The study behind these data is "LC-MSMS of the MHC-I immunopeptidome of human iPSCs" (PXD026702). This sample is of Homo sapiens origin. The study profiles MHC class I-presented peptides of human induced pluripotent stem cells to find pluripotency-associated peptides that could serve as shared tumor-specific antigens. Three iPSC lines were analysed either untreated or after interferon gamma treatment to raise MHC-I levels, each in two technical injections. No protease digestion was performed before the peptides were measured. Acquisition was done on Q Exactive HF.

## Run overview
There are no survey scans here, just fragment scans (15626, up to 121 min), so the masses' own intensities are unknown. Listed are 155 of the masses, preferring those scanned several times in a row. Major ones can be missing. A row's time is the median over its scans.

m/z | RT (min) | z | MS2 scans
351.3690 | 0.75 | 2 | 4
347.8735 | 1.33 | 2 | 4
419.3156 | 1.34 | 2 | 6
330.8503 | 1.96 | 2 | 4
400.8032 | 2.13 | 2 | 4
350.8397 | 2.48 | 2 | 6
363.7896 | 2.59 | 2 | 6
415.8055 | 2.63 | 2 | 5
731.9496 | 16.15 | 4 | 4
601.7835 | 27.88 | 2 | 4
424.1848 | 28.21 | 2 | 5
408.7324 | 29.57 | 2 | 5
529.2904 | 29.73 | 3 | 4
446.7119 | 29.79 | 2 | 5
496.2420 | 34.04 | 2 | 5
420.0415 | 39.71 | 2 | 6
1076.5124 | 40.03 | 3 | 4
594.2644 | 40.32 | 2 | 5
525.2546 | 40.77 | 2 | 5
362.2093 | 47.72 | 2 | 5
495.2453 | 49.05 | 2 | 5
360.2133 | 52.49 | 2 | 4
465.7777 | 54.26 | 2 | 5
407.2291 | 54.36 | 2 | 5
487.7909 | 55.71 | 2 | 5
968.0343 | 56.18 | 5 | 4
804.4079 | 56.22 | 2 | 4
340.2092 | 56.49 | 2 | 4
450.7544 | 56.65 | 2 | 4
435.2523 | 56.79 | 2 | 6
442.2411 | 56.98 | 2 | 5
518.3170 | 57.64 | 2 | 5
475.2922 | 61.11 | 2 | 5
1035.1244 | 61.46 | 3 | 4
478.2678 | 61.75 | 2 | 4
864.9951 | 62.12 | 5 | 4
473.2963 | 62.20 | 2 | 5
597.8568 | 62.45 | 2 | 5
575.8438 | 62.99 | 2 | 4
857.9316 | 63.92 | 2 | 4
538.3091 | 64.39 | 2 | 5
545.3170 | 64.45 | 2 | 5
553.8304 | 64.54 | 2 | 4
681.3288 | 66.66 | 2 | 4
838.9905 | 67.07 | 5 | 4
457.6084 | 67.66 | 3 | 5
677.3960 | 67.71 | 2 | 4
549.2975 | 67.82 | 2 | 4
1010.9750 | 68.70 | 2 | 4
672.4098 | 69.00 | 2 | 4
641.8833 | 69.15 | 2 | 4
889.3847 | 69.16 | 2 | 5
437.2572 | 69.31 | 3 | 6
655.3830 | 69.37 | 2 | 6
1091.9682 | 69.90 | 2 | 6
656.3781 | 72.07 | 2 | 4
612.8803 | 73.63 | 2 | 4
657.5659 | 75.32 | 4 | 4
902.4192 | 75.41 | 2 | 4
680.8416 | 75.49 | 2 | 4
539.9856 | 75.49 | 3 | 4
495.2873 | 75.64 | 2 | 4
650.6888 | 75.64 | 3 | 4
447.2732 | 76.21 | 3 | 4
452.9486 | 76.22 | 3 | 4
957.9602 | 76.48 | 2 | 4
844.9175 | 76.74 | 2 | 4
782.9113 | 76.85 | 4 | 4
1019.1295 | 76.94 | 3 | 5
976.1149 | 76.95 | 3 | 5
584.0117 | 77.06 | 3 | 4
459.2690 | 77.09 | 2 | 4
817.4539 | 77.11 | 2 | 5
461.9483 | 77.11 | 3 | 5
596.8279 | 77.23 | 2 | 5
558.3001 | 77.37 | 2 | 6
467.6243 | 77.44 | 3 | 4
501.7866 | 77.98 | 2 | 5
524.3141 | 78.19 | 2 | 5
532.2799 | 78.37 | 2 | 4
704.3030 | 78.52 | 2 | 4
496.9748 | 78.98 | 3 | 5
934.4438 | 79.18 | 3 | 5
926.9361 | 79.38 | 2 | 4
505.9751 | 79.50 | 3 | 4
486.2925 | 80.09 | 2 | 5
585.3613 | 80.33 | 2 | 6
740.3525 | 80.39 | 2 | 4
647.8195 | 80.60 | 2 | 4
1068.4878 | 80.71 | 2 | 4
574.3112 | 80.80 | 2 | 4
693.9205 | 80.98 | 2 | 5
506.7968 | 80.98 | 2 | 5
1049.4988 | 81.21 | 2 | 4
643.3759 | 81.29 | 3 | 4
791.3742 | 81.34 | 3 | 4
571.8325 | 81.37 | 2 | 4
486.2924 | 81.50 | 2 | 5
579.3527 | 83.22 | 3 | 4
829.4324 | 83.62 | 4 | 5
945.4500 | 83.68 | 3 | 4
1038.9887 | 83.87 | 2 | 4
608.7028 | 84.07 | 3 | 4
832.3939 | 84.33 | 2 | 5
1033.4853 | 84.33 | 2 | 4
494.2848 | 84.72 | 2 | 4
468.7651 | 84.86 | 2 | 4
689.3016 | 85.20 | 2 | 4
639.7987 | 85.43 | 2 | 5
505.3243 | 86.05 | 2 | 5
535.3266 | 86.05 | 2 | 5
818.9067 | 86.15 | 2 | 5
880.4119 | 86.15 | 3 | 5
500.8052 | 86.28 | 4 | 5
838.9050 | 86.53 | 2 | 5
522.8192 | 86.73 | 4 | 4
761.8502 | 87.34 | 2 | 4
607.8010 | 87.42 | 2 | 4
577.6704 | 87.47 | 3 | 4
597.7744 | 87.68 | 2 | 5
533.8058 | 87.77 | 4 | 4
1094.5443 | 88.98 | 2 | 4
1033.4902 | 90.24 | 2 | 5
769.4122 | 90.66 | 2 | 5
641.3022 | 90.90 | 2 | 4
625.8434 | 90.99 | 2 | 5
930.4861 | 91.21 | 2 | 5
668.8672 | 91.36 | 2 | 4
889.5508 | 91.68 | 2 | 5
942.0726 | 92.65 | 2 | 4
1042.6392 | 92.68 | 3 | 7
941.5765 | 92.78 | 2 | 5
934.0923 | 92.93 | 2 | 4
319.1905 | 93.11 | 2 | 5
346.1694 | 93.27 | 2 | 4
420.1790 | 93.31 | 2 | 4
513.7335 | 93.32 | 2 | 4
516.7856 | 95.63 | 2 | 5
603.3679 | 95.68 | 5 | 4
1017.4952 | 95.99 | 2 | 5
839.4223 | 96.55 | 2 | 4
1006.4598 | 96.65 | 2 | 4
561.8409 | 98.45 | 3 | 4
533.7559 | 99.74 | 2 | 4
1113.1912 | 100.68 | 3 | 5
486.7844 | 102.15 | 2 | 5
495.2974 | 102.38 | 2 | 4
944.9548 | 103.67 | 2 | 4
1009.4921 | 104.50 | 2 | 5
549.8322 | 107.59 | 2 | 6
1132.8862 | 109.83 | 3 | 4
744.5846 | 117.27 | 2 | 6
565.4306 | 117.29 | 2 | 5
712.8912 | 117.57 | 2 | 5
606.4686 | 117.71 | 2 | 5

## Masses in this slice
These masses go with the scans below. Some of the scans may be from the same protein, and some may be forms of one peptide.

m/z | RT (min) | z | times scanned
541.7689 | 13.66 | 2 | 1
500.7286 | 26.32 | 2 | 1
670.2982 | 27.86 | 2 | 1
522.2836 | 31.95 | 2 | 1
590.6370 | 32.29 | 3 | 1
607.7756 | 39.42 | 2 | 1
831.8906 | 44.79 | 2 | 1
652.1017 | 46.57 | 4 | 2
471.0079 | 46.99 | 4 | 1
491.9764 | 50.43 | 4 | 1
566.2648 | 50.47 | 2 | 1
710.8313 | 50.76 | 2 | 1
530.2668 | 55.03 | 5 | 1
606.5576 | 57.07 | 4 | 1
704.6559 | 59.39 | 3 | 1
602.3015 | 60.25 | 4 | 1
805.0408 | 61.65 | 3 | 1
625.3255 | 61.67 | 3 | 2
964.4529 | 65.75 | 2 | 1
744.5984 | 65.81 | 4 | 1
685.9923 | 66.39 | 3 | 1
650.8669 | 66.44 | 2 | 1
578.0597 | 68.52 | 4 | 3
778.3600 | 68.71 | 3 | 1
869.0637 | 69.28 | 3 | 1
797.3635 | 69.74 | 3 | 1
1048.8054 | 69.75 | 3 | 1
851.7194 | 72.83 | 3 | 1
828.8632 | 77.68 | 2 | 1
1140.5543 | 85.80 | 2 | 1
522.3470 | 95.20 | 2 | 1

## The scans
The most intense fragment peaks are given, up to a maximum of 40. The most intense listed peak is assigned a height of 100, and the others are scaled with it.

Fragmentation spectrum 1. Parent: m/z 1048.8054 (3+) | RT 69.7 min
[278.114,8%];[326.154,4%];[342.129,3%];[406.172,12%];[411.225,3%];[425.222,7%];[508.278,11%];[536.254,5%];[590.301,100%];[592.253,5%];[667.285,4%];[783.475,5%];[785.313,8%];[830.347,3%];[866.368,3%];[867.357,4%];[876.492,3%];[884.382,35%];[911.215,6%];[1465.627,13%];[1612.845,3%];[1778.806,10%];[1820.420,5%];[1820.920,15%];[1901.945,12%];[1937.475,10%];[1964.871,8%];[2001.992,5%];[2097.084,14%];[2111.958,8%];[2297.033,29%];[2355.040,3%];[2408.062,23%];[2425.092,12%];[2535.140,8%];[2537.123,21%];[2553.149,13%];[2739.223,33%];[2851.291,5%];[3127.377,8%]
ID: YNQWQQGQFWGQKPWSQHYHQGYY
Reliability: 0.90
Could also be: -
From: Heterogeneous nuclear ribonucleoprotein U (HNRNPU, Q00839)
Peak assignments:
278.11 b(2)
406.17 b(3)
592.25 b(4)
667.29 y(5)
830.35 y(6)
1465.63 y(11)
1778.81 y(14)
1964.87 y(15)
2111.96 y(16)
2297.03 y(18)
2408.06 y(19)-NH3
2425.09 y(19)
2535.14 y(20)-H2O
2553.15 y(20)
2739.22 y(21)

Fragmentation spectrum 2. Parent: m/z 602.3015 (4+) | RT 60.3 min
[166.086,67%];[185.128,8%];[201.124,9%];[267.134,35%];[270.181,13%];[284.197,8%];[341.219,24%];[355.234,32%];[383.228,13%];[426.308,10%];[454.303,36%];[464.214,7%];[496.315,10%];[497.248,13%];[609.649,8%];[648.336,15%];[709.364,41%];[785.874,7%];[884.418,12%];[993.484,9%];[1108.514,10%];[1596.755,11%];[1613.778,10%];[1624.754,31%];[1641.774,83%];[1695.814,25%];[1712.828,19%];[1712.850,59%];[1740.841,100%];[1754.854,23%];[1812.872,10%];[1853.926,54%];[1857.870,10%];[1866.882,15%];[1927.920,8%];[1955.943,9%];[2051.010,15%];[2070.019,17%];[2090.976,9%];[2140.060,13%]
ID: (pyro)-QKRTPDFHDKYGNAVLASGATF
Reliability: 0.90
Could also be: -
From: Cytochrome c oxidase subunit 7B, mitochondrial (COX7B, P24311)
Peak assignments:
166.09 y(1)
185.13 int(LA)
267.13 y(2)
284.20 int(AVL)
355.23 int(AVLA)
464.21 y(5)-H2O
497.25 b(8)++
648.34 y(7)-H2O
709.36 b(6)
785.87 b(13)++
993.48 b(8)
1108.51 b(9)
1613.78 a(14)
1624.75 b(14)-NH3
1641.77 b(14)
1712.85 a(15)
1740.84 b(15)
1812.87 y(17)
1853.93 b(16)
2051.01 b(19)-H2O
2140.06 b(20)

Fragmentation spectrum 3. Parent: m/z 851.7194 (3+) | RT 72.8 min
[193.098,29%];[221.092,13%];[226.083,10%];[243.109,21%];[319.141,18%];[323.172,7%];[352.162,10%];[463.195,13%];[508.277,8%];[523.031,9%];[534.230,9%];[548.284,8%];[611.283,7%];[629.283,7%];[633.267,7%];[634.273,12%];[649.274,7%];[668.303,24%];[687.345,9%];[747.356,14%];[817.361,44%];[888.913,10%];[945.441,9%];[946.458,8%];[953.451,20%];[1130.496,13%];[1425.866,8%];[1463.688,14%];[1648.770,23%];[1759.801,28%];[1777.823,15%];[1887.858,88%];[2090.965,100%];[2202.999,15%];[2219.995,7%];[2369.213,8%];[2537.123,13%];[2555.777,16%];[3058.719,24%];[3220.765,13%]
ID: GYNQWQQGQFWGQKPWSQHY
Reliability: 0.99
Could also be: -
From: Heterogeneous nuclear ribonucleoprotein U (HNRNPU, Q00839)
Peak assignments:
193.10 a(2)
221.09 b(2)
243.11 int(NQ)
319.14 y(2)
463.20 b(4)
534.23 y(4)
649.27 b(5)
817.36 y(6)
888.91 y(14)++
1463.69 y(11)
1648.77 y(13)
1759.80 y(14)-NH3
1887.86 y(15)-NH3
2090.97 y(16)

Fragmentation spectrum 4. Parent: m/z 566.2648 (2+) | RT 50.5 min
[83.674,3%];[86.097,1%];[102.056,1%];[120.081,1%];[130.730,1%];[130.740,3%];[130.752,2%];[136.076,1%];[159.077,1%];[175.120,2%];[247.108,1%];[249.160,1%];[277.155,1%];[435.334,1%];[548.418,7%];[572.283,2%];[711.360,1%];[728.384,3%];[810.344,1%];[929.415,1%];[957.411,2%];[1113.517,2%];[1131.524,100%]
ID: (pyro)-QYERYSFR
Reliability: 0.90
Could also be: -
From: Cartilage-associated protein (CRTAP, O75718)
Peak assignments:
102.06 imm. E
120.08 imm. F
136.08 imm. Y
175.12 y(1)
247.11 a(2)
572.28 y(4)
711.36 y(5)-NH3
728.38 y(5)
810.34 b(6)
929.42 a(7)
957.41 b(7)
1131.52 p

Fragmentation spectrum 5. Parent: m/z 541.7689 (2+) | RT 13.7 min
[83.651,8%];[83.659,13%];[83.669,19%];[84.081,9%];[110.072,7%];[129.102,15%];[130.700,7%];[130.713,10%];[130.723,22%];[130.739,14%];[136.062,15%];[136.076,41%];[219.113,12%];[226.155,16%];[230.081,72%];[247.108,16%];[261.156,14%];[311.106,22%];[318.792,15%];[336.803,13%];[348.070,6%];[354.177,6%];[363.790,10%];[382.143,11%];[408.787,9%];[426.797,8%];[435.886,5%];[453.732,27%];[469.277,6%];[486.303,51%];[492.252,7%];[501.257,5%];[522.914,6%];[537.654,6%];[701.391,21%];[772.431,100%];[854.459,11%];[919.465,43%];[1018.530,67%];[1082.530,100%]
ID: YM(ox)ASQPKNK
Reliability: 0.99
Could also be: -
From: Cytochrome c oxidase subunit 7A2-like, mitochondrial (COX7A2L, O14548)
Peak assignments:
84.08 imm. K-NH3
129.10 y(1)-H2O
136.08 imm. Y
247.11 b(2)-CH4SO
261.16 y(2)
311.11 b(2)
382.14 b(3)
469.28 y(4)-NH3
486.30 y(4)
701.39 y(6)
772.43 y(7)
919.47 y(8)
1082.53 p

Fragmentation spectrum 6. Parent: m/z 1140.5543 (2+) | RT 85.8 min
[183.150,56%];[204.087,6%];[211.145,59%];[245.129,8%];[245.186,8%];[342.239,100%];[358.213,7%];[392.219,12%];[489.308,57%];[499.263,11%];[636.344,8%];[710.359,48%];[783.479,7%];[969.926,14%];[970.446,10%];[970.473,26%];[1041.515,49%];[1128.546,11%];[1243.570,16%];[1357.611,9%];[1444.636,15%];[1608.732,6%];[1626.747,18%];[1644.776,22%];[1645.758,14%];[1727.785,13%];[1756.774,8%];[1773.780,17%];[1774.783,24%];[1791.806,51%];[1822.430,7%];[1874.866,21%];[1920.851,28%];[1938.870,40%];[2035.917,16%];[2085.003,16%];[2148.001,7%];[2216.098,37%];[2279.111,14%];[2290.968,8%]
ID: SGPRTPNPYASDNSSLM(ox)FPIL
Reliability: 0.99
Could also be: -
From: Malectin (MLEC, Q14165)
Peak assignments:
183.15 int(PI-CO)
211.15 int(PI)
245.13 int(FP)
245.19 y(2)
342.24 y(3)
358.21 int(FPI)
489.31 y(4)
499.26 b(5)
636.34 y(5)
710.36 b(7)
970.47 b(9)
1041.52 b(10)
1128.55 b(11)
1243.57 b(12)
1357.61 b(13)
1444.64 b(14)
1626.75 b(16)-H2O
1644.78 b(16)
1773.78 b(17)-H2O
1774.78 b(17)-NH3
1791.81 b(17)
1874.87 b(18)-CH4SO
1920.85 b(18)-H2O
1938.87 b(18)
2035.92 b(19)
2085.00 b(20)-CH4SO

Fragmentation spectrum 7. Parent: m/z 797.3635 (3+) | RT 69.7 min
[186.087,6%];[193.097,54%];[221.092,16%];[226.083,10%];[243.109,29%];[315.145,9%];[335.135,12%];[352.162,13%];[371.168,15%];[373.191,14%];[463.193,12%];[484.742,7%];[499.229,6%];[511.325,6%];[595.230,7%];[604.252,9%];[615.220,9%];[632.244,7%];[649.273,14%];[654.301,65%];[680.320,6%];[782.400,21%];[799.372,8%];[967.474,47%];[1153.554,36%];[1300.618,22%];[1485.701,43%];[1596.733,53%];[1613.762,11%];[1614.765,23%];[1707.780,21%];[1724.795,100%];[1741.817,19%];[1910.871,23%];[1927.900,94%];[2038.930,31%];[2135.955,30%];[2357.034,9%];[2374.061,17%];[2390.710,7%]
Relative to scan 3, the neutral mass is about 163.07 Da lighter. Recurring here: that scan's b(2), b(4) and b(5). Moved by the same mass: scan 3's y(4) to 371.17 (y(3) here), y(6) to 654.30 (y(5) here), y(11) to 1300.62 (y(10) here), y(13) to 1485.70 (y(12) here), y(16) to 1927.90 (y(15) here).
ID: GYNQWQQGQFWGQKPWSQH
Reliability: 0.98
Could also be: -
From: Heterogeneous nuclear ribonucleoprotein U (HNRNPU, Q00839)
Peak assignments:
186.09 y(3)++
193.10 a(2)
221.09 b(2)
243.11 int(NQ)
315.15 int(QW)
335.14 b(3)
371.17 y(3)
463.19 b(4)
499.23 int(PWSQ)
632.24 b(5)-NH3
649.27 b(5)
654.30 y(5)
782.40 y(6)
967.47 y(8)
1153.55 y(9)
1300.62 y(10)
1485.70 y(12)
1596.73 y(13)-NH3
1613.76 y(13)
1724.80 y(14)-NH3
1741.82 y(14)
1910.87 y(15)-NH3
1927.90 y(15)
2038.93 y(16)-NH3

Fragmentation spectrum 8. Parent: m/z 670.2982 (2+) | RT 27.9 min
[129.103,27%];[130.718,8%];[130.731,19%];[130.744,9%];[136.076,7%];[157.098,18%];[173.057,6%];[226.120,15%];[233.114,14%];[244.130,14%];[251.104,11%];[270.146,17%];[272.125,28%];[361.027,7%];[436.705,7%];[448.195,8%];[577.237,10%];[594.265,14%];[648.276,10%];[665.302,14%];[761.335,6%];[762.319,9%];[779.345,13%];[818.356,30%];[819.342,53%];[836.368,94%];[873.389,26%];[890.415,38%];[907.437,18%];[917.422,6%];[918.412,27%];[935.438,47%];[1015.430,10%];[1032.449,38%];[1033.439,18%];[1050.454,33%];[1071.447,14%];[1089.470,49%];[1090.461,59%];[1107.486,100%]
ID: QQHAEANGVDGVD
Reliability: 0.99
Could also be: -
From: Sortilin (SORT1, Q99523)
Peak assignments:
129.10 int(GV-CO)
157.10 int(GV)
173.06 int(DG)
233.11 y(2)
272.13 y(3)-H2O
448.20 b(4)-NH3
577.24 b(5)-NH3
594.27 b(5)
648.28 b(6)-NH3
665.30 b(6)
761.34 b(7)-H2O
762.32 b(7)-NH3
779.35 b(7)
818.36 b(8)-H2O
819.34 b(8)-NH3
836.37 b(8)
907.44 a(9)
917.42 b(9)-H2O
918.41 b(9)-NH3
935.44 b(9)
1032.45 b(10)-H2O
1033.44 b(10)-NH3
1050.45 b(10)
1089.47 b(11)-H2O
1090.46 b(11)-NH3
1107.49 b(11)

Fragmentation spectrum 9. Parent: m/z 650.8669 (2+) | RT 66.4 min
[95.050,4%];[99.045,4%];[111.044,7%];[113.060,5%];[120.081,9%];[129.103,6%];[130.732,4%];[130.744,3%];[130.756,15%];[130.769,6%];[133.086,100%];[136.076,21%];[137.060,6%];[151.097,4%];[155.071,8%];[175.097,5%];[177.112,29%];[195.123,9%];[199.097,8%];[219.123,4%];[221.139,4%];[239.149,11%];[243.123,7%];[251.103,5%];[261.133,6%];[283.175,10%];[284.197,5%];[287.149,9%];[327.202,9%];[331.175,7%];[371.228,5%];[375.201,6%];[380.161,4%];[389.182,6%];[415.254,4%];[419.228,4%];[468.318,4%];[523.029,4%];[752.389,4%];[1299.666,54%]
ID: LAVALAGAPYQAVG
Reliability: 0.60
Could also be: -
From: D-3-phosphoglycerate dehydrogenase (PHGDH, O43175), if the peptide is right
Peak assignments:
136.08 imm. Y
284.20 b(3)
468.32 b(5)

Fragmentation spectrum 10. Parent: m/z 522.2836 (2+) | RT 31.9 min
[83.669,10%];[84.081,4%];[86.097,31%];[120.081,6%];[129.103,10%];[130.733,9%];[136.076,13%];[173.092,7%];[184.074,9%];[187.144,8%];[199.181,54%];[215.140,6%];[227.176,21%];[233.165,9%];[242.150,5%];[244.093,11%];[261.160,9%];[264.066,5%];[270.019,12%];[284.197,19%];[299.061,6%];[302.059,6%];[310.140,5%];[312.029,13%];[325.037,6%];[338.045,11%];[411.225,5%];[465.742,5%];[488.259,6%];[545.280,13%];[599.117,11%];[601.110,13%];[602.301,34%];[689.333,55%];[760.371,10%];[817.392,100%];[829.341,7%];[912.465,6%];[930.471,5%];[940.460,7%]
ID: LLGASGGGGGARA
Reliability: 0.99
Could also be: -
From: Insulin-like growth factor-binding protein 2 (IGFBP2, P18065)
Peak assignments:
86.10 imm. L/I
199.18 a(2)
227.18 b(2)
242.15 int(LGA)
284.20 b(3)
465.74 y(12)++
488.26 y(6)
545.28 y(7)
602.30 y(8)
689.33 y(9)
760.37 y(10)
817.39 y(11)
912.47 y(12)-H2O
930.47 y(12)

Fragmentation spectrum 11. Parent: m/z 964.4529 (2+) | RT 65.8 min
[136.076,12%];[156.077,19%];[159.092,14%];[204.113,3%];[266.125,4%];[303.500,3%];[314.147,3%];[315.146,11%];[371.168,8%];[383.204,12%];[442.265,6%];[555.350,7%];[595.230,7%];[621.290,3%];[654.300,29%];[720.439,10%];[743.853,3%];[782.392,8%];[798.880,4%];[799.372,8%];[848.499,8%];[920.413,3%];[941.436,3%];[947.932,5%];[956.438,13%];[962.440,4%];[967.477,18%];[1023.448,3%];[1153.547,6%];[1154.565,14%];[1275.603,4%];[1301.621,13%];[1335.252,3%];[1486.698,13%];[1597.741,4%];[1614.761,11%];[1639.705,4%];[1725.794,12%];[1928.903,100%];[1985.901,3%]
Relative to scan 7, the neutral mass is about 462.18 Da lighter. Shared peaks include scan 7's y(3), y(5), y(6), y(8) and y(9).
ID: WQQGQFWGQKPWSQH
Reliability: 0.99
Could also be: -
From: Heterogeneous nuclear ribonucleoprotein U (HNRNPU, Q00839)
Peak assignments:
156.08 y(1)
159.09 imm. W
266.13 y(2)-H2O
314.15 int(QQG)
315.15 b(2)
371.17 y(3)
654.30 y(5)
782.39 y(6)
967.48 y(8)
1153.55 y(9)

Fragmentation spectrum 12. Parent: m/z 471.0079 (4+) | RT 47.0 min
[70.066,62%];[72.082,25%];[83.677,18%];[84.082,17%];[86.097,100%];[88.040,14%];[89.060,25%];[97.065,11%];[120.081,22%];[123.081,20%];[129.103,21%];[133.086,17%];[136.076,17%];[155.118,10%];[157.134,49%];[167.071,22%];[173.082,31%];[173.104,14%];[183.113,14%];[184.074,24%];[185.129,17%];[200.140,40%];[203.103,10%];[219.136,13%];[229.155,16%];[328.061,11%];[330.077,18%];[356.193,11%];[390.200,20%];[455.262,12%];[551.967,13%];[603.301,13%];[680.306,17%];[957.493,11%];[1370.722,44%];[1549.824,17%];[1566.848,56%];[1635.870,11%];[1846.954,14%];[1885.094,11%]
ID: NLSPVGRVTPKEWRNQ
Reliability: 0.90
Could also be: -
From: Cytochrome c oxidase subunit 7B, mitochondrial (COX7B, P24311)
Peak assignments:
70.07 imm. P
72.08 imm. V
84.08 imm. K-NH3
86.10 imm. L/I
200.14 a(2)
551.97 y(14)+++
603.30 y(4)
957.49 y(7)
1370.72 y(11)
1549.82 y(13)-NH3
1566.85 y(13)
1635.87 y(14)-H2O

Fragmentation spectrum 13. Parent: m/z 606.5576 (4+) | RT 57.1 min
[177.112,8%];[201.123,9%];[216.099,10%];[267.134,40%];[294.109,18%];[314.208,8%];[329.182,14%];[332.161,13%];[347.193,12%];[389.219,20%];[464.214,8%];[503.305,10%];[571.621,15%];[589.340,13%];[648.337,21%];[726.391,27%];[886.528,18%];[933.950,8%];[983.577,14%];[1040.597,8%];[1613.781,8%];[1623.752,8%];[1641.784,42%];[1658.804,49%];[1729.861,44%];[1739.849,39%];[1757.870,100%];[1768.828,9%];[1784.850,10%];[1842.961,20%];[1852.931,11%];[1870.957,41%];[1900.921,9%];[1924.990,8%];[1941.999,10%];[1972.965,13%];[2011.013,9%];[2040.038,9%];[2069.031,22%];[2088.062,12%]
Relative to scan 2, this peptide measures about 17.02 Da heavier. Recurring here: that scan's y(2). Moved by the same mass: that scan's b(6) to 726.39, b(14) to 1658.80, b(15) to 1757.87, b(16) to 1870.96.
ID: QKRTPDFHDKYGNAVLASGATF
Reliability: 0.90
Could also be: -
From: Cytochrome c oxidase subunit 7B, mitochondrial (COX7B, P24311)
Peak assignments:
216.10 int(ASG)
267.13 y(2)
329.18 int(LASG)
464.21 y(5)-H2O
648.34 y(7)-H2O
726.39 b(6)
1641.78 b(14)-NH3
1658.80 b(14)
1739.85 b(15)-H2O
1757.87 b(15)
1842.96 a(16)
1852.93 b(16)-H2O
1870.96 b(16)
1942.00 b(17)
2011.01 b(18)-H2O
2069.03 b(19)-NH3

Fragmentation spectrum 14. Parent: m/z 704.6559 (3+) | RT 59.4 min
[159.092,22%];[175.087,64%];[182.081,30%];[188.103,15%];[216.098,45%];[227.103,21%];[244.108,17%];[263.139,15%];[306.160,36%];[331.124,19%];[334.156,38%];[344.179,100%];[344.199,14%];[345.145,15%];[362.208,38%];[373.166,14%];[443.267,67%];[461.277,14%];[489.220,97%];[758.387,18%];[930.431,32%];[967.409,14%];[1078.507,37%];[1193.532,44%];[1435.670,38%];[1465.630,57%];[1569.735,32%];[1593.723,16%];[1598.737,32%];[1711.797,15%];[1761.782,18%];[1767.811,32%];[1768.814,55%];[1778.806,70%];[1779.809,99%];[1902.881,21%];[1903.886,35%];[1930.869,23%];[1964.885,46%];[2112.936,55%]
Relative to scan 1, the neutral mass is about 1032.45 Da lighter. The peaks in common include scan 1's y(11), y(14) and y(15).
ID: FWGQKPWSQHYHQGYY
Reliability: 0.90
Could also be: -
From: Heterogeneous nuclear ribonucleoprotein U (HNRNPU, Q00839)
Peak assignments:
159.09 imm. W
182.08 y(1)
306.16 a(2)
334.16 b(2)
345.15 y(2)
373.17 b(3)-H2O
967.41 y(7)
1465.63 y(11)
1593.72 y(12)
1761.78 y(14)-NH3
1767.81 b(14)
1768.81 b(14) isotope
1778.81 y(14)
1779.81 y(14) isotope
1902.88 a(15)
1903.89 a(15) isotope
1930.87 b(15)
1964.89 y(15)

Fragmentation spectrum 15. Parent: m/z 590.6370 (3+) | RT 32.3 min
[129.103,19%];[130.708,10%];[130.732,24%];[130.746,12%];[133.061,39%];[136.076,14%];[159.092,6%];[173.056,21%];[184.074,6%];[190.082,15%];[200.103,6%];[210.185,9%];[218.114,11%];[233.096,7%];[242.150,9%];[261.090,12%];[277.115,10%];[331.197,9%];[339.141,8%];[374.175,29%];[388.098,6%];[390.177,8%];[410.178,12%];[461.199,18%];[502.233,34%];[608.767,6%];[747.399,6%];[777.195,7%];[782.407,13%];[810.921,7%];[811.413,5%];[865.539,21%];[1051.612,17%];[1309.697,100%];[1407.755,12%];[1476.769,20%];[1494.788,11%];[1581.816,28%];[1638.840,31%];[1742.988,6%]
ID: PRKKAAAAAWEEPSSGN
Reliability: 0.90
Could also be: -
From: Protein RCC2 (RCC2, Q9P258)
Peak assignments:
133.06 y(1)
159.09 imm. W
173.06 y(2)-NH3
190.08 y(2)
277.12 y(3)
461.20 y(5)
747.40 b(14)++
782.41 b(15)-NH3++
865.54 b(9)
1051.61 b(10)
1309.70 b(12)
1476.77 b(14)-NH3

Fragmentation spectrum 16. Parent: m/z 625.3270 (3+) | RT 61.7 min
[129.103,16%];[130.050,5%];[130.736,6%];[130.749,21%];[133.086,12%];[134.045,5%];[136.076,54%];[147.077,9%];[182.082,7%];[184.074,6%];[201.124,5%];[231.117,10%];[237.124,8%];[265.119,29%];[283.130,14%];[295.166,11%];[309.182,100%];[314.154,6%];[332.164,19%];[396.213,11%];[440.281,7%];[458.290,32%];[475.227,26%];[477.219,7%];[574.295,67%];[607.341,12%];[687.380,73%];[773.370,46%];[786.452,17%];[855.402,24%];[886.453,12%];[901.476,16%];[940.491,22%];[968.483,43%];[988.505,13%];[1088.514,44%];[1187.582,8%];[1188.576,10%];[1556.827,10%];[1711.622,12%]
ID: KLEGTEDLSDVLVRQGD
Reliability: 0.90
Could also be: -
From: Condensin complex subunit 2 (NCAPH, Q15003)
Peak assignments:
134.05 y(1)
475.23 y(4)
574.30 y(5)
687.38 y(6)
773.37 b(7)
786.45 y(7)
886.45 b(8)
901.48 y(8)
988.51 y(9)
1088.51 b(10)
1187.58 b(11)
1188.58 b(11) isotope

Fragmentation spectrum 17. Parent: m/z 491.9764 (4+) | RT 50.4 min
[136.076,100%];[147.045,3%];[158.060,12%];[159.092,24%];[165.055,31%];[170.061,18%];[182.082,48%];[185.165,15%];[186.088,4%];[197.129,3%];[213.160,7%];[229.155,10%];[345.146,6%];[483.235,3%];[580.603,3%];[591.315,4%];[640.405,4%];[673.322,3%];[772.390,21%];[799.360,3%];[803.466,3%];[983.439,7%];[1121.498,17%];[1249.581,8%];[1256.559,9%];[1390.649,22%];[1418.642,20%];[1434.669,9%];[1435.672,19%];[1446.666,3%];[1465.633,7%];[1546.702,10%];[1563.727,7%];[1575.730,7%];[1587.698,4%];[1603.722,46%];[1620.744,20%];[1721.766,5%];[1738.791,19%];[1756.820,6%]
Against scan 14, the neutral mass is about 147.07 Da lighter. The peaks in common include scan 14's y(1), y(2) and y(11). Moved by the same mass: that scan's b(14) to 1620.74 (b(13) here).
ID: WGQKPWSQHYHQGYY
Reliability: 0.90
Could also be: -
From: Heterogeneous nuclear ribonucleoprotein U (HNRNPU, Q00839)
Peak assignments:
136.08 imm. Y
159.09 imm. W
182.08 y(1)
186.09 int(GQ)
345.15 y(2)
483.24 b(4)-NH3
799.36 int(PWSQHY)
1418.64 b(11)-NH3
1435.67 b(11)
1465.63 y(11)
1546.70 b(12)-NH3
1563.73 b(12)
1575.73 y(12)-H2O
1603.72 b(13)-NH3
1620.74 b(13)

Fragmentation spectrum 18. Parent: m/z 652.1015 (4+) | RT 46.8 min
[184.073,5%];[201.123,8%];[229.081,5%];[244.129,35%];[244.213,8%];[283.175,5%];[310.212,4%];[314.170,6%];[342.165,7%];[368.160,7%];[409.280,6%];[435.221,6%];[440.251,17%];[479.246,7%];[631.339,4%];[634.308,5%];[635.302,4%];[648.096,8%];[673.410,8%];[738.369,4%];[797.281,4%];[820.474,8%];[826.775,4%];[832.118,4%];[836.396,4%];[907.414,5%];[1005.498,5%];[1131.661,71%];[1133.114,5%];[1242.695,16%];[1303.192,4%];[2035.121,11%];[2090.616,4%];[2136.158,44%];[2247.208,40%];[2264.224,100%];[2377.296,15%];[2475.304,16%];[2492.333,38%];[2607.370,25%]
ID: (ac)-ADIQTERAYQKQPTIFQNKKR
Reliability: 0.90
Could also be: -
From: Small ribosomal subunit protein uS17 (RPS11, P62280)
Peak assignments:
229.08 b(2)
314.17 a(3)
342.17 b(3)
440.25 int(QPTI)
673.41 y(5)
820.47 y(6)
1131.66 y(9)
1242.70 y(10)-NH3
1303.19 p++
2035.12 y(16)
2136.16 y(17)
2247.21 y(18)-NH3
2264.22 y(18)
2377.30 y(19)
2475.30 y(20)-NH3
2492.33 y(20)

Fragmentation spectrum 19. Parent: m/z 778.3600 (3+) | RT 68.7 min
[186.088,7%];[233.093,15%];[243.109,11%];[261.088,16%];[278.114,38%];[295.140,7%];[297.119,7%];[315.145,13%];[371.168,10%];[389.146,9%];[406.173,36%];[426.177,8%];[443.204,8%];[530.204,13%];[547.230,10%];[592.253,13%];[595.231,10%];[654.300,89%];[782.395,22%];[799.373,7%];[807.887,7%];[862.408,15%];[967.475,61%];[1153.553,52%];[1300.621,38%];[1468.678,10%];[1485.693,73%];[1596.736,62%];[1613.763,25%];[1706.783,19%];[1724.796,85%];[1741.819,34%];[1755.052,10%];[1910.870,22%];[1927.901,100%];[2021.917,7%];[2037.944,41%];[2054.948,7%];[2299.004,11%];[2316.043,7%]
Relative to scan 7, the neutral mass is about 57.01 Da lighter. Recurring here: that scan's y(6), y(8), y(9), y(10), y(12), y(13), y(14) and y(15). Shifted by that mass: that scan's b(4) to 406.17 (b(3) here), b(5) to 592.25 (b(4) here).
ID: YNQWQQGQFWGQKPWSQH
Reliability: 0.99
Could also be: -
From: Heterogeneous nuclear ribonucleoprotein U (HNRNPU, Q00839)
Peak assignments:
186.09 y(3)++
243.11 int(NQ)
261.09 b(2)-NH3
278.11 b(2)
315.15 int(QW)
371.17 y(3)
389.15 b(3)-NH3
406.17 b(3)
443.20 int(QWQ)
592.25 b(4)
654.30 y(5)
782.40 y(6)
862.41 y(14)-H2O++
967.48 y(8)
1153.55 y(9)
1300.62 y(10)
1468.68 y(12)-NH3
1485.69 y(12)
1596.74 y(13)-NH3
1613.76 y(13)
1724.80 y(14)-NH3
1741.82 y(14)
1910.87 y(15)-NH3
1927.90 y(15)
2037.94 y(16)-H2O

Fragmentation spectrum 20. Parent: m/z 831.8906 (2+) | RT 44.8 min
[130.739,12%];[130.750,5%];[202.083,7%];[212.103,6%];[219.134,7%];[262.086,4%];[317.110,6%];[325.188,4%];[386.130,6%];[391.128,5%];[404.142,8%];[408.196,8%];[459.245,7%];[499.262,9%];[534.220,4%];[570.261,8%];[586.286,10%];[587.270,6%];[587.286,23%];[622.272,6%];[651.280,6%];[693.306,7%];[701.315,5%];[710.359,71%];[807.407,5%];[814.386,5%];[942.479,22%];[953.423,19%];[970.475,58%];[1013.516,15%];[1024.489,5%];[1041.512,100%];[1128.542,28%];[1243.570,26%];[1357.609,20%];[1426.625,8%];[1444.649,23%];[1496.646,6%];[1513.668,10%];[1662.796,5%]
Relative to scan 6, this peptide measures about 617.33 Da lighter. Shared peaks include that scan's b(5), b(7), b(9), b(10), b(11), b(12), b(13) and b(14).
ID: SGPRTPNPYASDNSSL
Reliability: 0.99
Could also be: -
From: Malectin (MLEC, Q14165)
Peak assignments:
202.08 int(NS)
212.10 int(PN)
219.13 y(2)
317.11 int(SDN)
404.14 int(SDNS)
499.26 b(5)
534.22 int(PYASD)
622.27 y(6)
693.31 y(7)
710.36 b(7)
807.41 b(8)
942.48 a(9)
953.42 y(9)
970.48 b(9)
1013.52 a(10)
1024.49 b(10)-NH3
1041.51 b(10)
1128.54 b(11)
1243.57 b(12)
1357.61 b(13)
1426.63 b(14)-H2O
1444.65 b(14)
1513.67 b(15)-H2O

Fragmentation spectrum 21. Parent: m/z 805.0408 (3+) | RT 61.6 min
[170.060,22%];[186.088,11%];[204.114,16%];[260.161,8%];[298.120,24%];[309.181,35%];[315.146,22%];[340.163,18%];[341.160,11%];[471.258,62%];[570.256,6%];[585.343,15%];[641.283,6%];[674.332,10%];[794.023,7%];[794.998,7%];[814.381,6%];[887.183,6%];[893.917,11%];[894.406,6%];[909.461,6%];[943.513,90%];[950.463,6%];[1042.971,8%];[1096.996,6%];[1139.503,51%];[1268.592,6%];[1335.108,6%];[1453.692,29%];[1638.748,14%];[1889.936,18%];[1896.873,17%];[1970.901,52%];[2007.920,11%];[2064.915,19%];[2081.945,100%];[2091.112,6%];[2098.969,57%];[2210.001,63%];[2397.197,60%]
Compared with scan 11, this peptide measures about 485.21 Da heavier. Recurring here: scan 11's b(2). Shifted by that mass: that scan's y(1) to 641.28 (y(5) here), y(5) to 1139.50 (y(9) here), y(9) to 1638.75 (y(13) here).
ID: WQQGQFWGQKPWSQHYHQG
Reliability: 0.90
Could also be: -
From: Heterogeneous nuclear ribonucleoprotein U (HNRNPU, Q00839)
Peak assignments:
186.09 y(2)-H2O
298.12 b(2)-NH3
315.15 b(2)
341.16 y(3)
570.26 y(9)++
641.28 y(5)
814.38 b(13)-NH3++
1097.00 b(17)-NH3++
1139.50 y(9)
1638.75 y(13)
1896.87 y(15)-NH3
1970.90 y(16)
2081.95 y(17)-NH3
2098.97 y(17)
2210.00 b(17)

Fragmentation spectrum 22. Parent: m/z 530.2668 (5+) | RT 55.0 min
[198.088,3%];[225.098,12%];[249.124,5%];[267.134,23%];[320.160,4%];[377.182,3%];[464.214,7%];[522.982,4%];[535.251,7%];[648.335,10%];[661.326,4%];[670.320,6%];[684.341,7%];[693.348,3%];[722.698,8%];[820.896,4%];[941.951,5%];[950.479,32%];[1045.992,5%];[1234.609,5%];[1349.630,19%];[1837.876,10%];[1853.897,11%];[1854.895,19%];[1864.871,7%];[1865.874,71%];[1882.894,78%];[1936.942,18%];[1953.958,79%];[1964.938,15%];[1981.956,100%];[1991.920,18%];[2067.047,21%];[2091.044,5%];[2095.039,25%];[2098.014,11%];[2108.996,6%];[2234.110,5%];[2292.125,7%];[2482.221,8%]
Relative to scan 13, the neutral mass is about 224.10 Da heavier. Shared peaks include scan 13's y(2). Moved by the same mass: scan 13's b(6) to 950.48 (b(8) here), b(14) to 1882.89 (b(16) here), b(15) to 1981.96 (b(17) here), b(16) to 2095.04 (b(18) here).
ID: SHQKRTPDFHDKYGNAVLASGATF
Reliability: 0.90
Could also be: -
From: Cytochrome c oxidase subunit 7B, mitochondrial (COX7B, P24311)
Peak assignments:
225.10 b(2)
249.12 y(2)-H2O
267.13 y(2)
320.16 y(3)-H2O
377.18 y(4)-H2O
464.21 y(5)-H2O
535.25 y(6)-H2O
648.34 y(7)-H2O
661.33 b(17)+++
722.70 b(19)+++
820.90 b(13)++
941.95 b(16)++
950.48 b(8)
1234.61 b(10)
1349.63 b(11)
1854.90 a(16)
1864.87 b(16)-H2O
1865.87 b(16)-NH3
1882.89 b(16)
1953.96 a(17)
1964.94 b(17)-NH3
1981.96 b(17)
2067.05 a(18)
2095.04 b(18)
2292.13 b(21)-H2O
2482.22 b(23)

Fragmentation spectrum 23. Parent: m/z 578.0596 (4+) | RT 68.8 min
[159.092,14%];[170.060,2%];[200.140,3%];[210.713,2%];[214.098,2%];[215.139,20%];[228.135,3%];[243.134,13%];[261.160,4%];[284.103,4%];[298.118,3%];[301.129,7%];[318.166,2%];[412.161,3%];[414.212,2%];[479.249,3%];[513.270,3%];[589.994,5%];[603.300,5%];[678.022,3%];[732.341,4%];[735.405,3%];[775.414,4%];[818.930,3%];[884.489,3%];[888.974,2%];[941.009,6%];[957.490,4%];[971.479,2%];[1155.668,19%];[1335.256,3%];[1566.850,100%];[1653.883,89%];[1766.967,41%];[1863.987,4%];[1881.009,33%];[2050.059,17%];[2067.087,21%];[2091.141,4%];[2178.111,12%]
Relative to scan 12, the neutral mass is about 428.21 Da heavier. The peaks in common include scan 12's y(4), y(7) and y(13).
ID: IEWNLSPVGRVTPKEWRNQ
Reliability: 0.99
Could also be: -
From: Cytochrome c oxidase subunit 7B, mitochondrial (COX7B, P24311)
Peak assignments:
159.09 imm. W
200.14 int(NL-CO)
215.14 a(2)
228.14 int(NL)
243.13 b(2)
301.13 int(WN)
414.21 int(WNL)
479.25 y(7)++
603.30 y(4)
732.34 y(5)
735.41 y(12)++
775.41 y(13)-NH3++
818.93 y(14)-NH3++
941.01 y(16)++
957.49 y(7)
1566.85 y(13)
1653.88 y(14)
1766.97 y(15)
1863.99 y(16)-NH3
1881.01 y(16)
2050.06 y(17)-NH3
2067.09 y(17)
2178.11 y(18)-H2O

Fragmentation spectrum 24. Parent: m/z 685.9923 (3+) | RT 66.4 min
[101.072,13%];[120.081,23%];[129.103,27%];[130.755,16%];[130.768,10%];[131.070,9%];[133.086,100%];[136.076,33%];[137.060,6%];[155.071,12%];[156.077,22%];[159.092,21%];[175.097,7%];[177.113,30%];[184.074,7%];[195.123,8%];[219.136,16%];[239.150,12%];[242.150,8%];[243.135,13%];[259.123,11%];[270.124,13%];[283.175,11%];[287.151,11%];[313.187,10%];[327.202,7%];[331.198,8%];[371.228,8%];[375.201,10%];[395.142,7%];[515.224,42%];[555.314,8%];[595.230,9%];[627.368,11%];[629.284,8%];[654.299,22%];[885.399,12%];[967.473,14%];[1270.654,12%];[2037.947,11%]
Against scan 11, the neutral mass is about 128.06 Da heavier. The peaks in common include scan 11's y(1), y(5) and y(8).
ID: QWQQGQFWGQKPWSQH
Reliability: 0.60
Could also be: -
From: Heterogeneous nuclear ribonucleoprotein U (HNRNPU, Q00839), if the peptide is right
Peak assignments:
101.07 a(1)
120.08 imm. F
156.08 y(1)
159.09 imm. W
270.12 y(4)-H2O++
287.15 a(2)
654.30 y(5)
885.40 b(7)-H2O
967.47 y(8)

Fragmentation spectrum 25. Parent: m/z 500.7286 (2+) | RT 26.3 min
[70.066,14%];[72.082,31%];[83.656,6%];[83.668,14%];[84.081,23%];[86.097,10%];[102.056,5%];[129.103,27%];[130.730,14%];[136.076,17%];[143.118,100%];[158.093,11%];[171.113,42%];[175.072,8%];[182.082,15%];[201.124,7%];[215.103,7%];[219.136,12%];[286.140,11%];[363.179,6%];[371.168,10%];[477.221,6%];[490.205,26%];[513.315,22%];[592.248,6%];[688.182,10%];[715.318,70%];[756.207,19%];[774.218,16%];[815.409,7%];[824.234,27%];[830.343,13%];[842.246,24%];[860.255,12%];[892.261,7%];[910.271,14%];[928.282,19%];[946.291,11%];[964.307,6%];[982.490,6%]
ID: AVDPQHNGY
Reliability: 0.98
Could also be: -
From: Serine/threonine-protein kinase SIK2 (SIK2, Q9H0K1)
Peak assignments:
70.07 imm. P
72.08 imm. V
136.08 imm. Y
143.12 a(2)
171.11 b(2)
182.08 y(1)
215.10 int(VD)
286.14 b(3)
363.18 int(PQH)
477.22 int(PQHN)
490.21 y(4)
715.32 y(6)
830.34 y(7)

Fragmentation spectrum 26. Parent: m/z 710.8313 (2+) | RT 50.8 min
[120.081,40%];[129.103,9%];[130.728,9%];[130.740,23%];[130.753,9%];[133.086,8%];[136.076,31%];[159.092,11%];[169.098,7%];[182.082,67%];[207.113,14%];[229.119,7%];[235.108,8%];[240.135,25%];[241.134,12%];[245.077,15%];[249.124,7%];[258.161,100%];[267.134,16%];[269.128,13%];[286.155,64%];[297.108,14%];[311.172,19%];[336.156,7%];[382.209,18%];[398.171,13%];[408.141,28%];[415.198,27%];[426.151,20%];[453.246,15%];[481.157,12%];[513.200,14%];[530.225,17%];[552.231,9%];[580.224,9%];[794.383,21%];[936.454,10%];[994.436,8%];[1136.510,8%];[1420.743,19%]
ID: AAPAAASGPNQMSFT
Reliability: 0.90
Could also be: -
From: ATP synthase F(1) complex subunit delta, mitochondrial (ATP5F1D, P30049)
Peak assignments:
120.08 imm. F
240.14 b(3)
249.12 y(2)-H2O
267.13 y(2)
311.17 b(4)
336.16 y(3)-H2O
382.21 b(5)
453.25 b(6)
936.45 b(11)
1136.51 b(13)-H2O

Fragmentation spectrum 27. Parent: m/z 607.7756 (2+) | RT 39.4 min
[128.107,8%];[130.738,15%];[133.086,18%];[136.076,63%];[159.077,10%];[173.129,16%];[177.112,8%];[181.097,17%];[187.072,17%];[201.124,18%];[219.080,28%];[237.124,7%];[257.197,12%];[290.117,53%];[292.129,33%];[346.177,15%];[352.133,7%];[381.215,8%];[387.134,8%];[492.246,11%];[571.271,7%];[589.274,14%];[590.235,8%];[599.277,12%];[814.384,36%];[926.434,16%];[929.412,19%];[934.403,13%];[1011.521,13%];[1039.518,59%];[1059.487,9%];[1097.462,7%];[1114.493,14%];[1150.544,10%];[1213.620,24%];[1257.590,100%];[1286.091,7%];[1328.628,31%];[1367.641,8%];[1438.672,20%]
ID: DAVDPQHNGYV
Reliability: 0.99
Could also be: -
From: Serine/threonine-protein kinase SIK2 (SIK2, Q9H0K1)
Peak assignments:
136.08 imm. Y
159.08 a(2)
187.07 b(2)
589.27 y(5)
814.38 y(7)
929.41 y(8)
934.40 b(9)
1097.46 b(10)

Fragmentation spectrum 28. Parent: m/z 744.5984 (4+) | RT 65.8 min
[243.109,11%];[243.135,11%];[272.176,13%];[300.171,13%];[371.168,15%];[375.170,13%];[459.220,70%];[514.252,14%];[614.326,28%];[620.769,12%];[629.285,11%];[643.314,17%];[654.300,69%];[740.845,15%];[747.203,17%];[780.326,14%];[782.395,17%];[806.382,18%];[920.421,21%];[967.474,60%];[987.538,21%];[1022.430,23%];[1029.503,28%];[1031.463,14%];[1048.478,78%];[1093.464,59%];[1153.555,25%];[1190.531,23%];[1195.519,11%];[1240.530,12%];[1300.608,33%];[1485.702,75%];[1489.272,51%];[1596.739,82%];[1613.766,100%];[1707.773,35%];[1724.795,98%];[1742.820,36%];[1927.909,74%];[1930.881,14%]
Relative to scan 7, the neutral mass is about 585.30 Da heavier. Shared peaks include that scan's y(5), y(6), y(8), y(9), y(10), y(12), y(13) and y(15). Shifted by that mass: that scan's b(2) to 806.38 (b(7) here), b(3) to 920.42 (b(8) here), b(4) to 1048.48 (b(9) here).
ID: KNQSQGYNQWQQGQFWGQKPWSQH
Reliability: 0.98
Could also be: -
From: Heterogeneous nuclear ribonucleoprotein U (HNRNPU, Q00839)
Peak assignments:
243.11 int(NQ)
371.17 y(3)
643.31 b(6)
654.30 y(5)
782.40 y(6)
806.38 b(7)
920.42 b(8)
967.47 y(8)
1031.46 b(9)-NH3
1048.48 b(9)
1153.56 y(9)
1300.61 y(10)
1485.70 y(12)
1596.74 y(13)-NH3
1613.77 y(13)
1724.80 y(14)-NH3
1927.91 y(15)
Likely interfering peptide: AQHDEAQQNAFYQVLNM(ox)PN, 3+, precursor 745.33. Ions: b(7) 780.33, b(9) 1022.43, b(10) 1093.46, b(11) 1240.53

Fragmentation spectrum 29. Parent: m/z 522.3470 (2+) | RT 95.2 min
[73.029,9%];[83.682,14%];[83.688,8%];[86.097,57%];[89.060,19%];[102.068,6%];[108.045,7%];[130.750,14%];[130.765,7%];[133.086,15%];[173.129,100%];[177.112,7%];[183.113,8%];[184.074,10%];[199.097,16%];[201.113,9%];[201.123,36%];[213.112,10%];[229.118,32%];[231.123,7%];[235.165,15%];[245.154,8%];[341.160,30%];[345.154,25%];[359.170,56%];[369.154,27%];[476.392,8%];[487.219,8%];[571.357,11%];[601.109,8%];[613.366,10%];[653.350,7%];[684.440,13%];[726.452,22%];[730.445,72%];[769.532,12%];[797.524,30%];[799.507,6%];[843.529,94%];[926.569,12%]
ID: no peptide assigned

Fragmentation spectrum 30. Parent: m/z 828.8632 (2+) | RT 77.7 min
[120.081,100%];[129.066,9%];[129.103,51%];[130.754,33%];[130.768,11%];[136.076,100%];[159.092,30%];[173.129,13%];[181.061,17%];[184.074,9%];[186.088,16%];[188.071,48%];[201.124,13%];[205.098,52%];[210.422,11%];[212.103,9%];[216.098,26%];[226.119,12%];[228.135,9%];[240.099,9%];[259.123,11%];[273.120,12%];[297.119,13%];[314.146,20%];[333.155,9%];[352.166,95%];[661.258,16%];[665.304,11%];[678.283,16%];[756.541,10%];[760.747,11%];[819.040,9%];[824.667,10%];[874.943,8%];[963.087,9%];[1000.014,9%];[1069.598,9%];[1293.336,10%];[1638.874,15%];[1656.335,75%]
ID: SQGYNQWQQGQFW
Reliability: 0.99
Could also be: -
From: Heterogeneous nuclear ribonucleoprotein U (HNRNPU, Q00839)
Peak assignments:
120.08 imm. F
136.08 imm. Y
159.09 imm. W
186.09 int(QG)
205.10 y(1)
216.10 b(2)
273.12 b(3)
314.15 int(QQG)
333.16 int(GQF)
352.17 y(2)
661.26 b(6)-NH3
665.30 y(5)
678.28 b(6)

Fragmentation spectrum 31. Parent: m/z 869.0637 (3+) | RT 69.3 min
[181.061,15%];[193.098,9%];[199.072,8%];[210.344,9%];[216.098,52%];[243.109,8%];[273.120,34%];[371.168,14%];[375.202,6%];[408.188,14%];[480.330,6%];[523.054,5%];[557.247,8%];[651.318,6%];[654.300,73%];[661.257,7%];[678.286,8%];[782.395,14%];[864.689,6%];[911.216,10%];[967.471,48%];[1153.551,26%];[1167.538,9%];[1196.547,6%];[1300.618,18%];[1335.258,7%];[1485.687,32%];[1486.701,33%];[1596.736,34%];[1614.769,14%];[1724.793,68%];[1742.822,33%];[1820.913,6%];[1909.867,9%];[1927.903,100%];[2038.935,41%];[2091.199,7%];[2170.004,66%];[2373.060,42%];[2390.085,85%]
Relative to scan 7, this peptide measures about 215.10 Da heavier. Recurring here: scan 7's y(3), y(5), y(6), y(8), y(9), y(10) and y(15). Moved by the same mass: that scan's b(4) to 678.29 (b(6) here).
ID: SQGYNQWQQGQFWGQKPWSQH
Reliability: 0.99
Could also be: -
From: Heterogeneous nuclear ribonucleoprotein U (HNRNPU, Q00839)
Peak assignments:
199.07 b(2)-NH3
216.10 b(2)
243.11 int(NQ)
273.12 b(3)
371.17 y(3)
557.25 y(4)
654.30 y(5)
661.26 b(6)-NH3
678.29 b(6)
782.40 y(6)
967.47 y(8)
1153.55 y(9)
1300.62 y(10)
1596.74 y(13)-NH3
1724.79 y(14)-NH3
1927.90 y(15)
2038.94 y(16)-NH3
2170.00 y(17)
2373.06 y(19)-NH3
2390.09 y(19)

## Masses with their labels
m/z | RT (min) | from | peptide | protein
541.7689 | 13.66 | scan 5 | YM(ox)ASQPKNK | COX7A2L
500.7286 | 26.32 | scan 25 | AVDPQHNGY | SIK2
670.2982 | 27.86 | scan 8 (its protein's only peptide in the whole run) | QQHAEANGVDGVD | SORT1 (rests on one peptide)
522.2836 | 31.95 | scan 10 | LLGASGGGGGARA | IGFBP2
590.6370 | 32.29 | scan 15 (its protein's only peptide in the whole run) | PRKKAAAAAWEEPSSGN | RCC2 (rests on one peptide)
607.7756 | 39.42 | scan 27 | DAVDPQHNGYV | SIK2
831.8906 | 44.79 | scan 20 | SGPRTPNPYASDNSSL | MLEC
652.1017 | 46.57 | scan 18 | (ac)-ADIQTERAYQKQPTIFQNKKR | RPS11
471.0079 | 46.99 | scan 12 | NLSPVGRVTPKEWRNQ | COX7B
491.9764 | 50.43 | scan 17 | WGQKPWSQHYHQGYY | HNRNPU
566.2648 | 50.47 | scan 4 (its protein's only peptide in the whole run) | (pyro)-QYERYSFR | CRTAP (rests on one peptide)
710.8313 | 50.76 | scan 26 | AAPAAASGPNQMSFT | ATP5F1D
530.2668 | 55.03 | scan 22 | SHQKRTPDFHDKYGNAVLASGATF | COX7B
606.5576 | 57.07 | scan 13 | QKRTPDFHDKYGNAVLASGATF | COX7B
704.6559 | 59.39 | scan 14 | FWGQKPWSQHYHQGYY | HNRNPU
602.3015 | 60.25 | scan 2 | (pyro)-QKRTPDFHDKYGNAVLASGATF | COX7B
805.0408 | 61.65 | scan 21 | WQQGQFWGQKPWSQHYHQG | HNRNPU
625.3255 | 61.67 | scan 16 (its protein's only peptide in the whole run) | KLEGTEDLSDVLVRQGD | NCAPH (rests on one peptide)
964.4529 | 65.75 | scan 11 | WQQGQFWGQKPWSQH | HNRNPU
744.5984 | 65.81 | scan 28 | KNQSQGYNQWQQGQFWGQKPWSQH | HNRNPU
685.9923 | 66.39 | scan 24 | QWQQGQFWGQKPWSQH (uncertain) | HNRNPU, if the peptide is right
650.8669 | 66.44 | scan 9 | LAVALAGAPYQAVG (uncertain) | PHGDH, if the peptide is right
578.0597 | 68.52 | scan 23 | IEWNLSPVGRVTPKEWRNQ | COX7B
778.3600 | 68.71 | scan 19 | YNQWQQGQFWGQKPWSQH | HNRNPU
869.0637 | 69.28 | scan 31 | SQGYNQWQQGQFWGQKPWSQH | HNRNPU
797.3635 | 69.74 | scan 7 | GYNQWQQGQFWGQKPWSQH | HNRNPU
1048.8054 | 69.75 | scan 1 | YNQWQQGQFWGQKPWSQHYHQGYY | HNRNPU
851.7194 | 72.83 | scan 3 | GYNQWQQGQFWGQKPWSQHY | HNRNPU
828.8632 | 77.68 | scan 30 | SQGYNQWQQGQFW | HNRNPU
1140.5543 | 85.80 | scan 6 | SGPRTPNPYASDNSSLM(ox)FPIL | MLEC
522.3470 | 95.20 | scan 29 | unknown | -

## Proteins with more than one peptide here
- Scans 1, 3, 7, 11, 14, 17, 19, 21, 28, 30 and 31: 11 peptides of Heterogeneous nuclear ribonucleoprotein U (HNRNPU, Q00839). These scans cover residues 796-825 of its 825 residues. Scan 24 may belong here too.
- Scans 2, 12, 13, 22 and 23: 4 peptides of Cytochrome c oxidase subunit 7B, mitochondrial (COX7B, P24311). These scans cover residues 25-48 and 62-80 of its 80 residues.
- Scans 6 and 20: 2 peptides of Malectin (MLEC, Q14165). These scans cover residues 256-276 of its 292 residues.
- Scans 25 and 27: 2 peptides of Serine/threonine-protein kinase SIK2 (SIK2, Q9H0K1). These scans cover residues 913-923 of its 926 residues.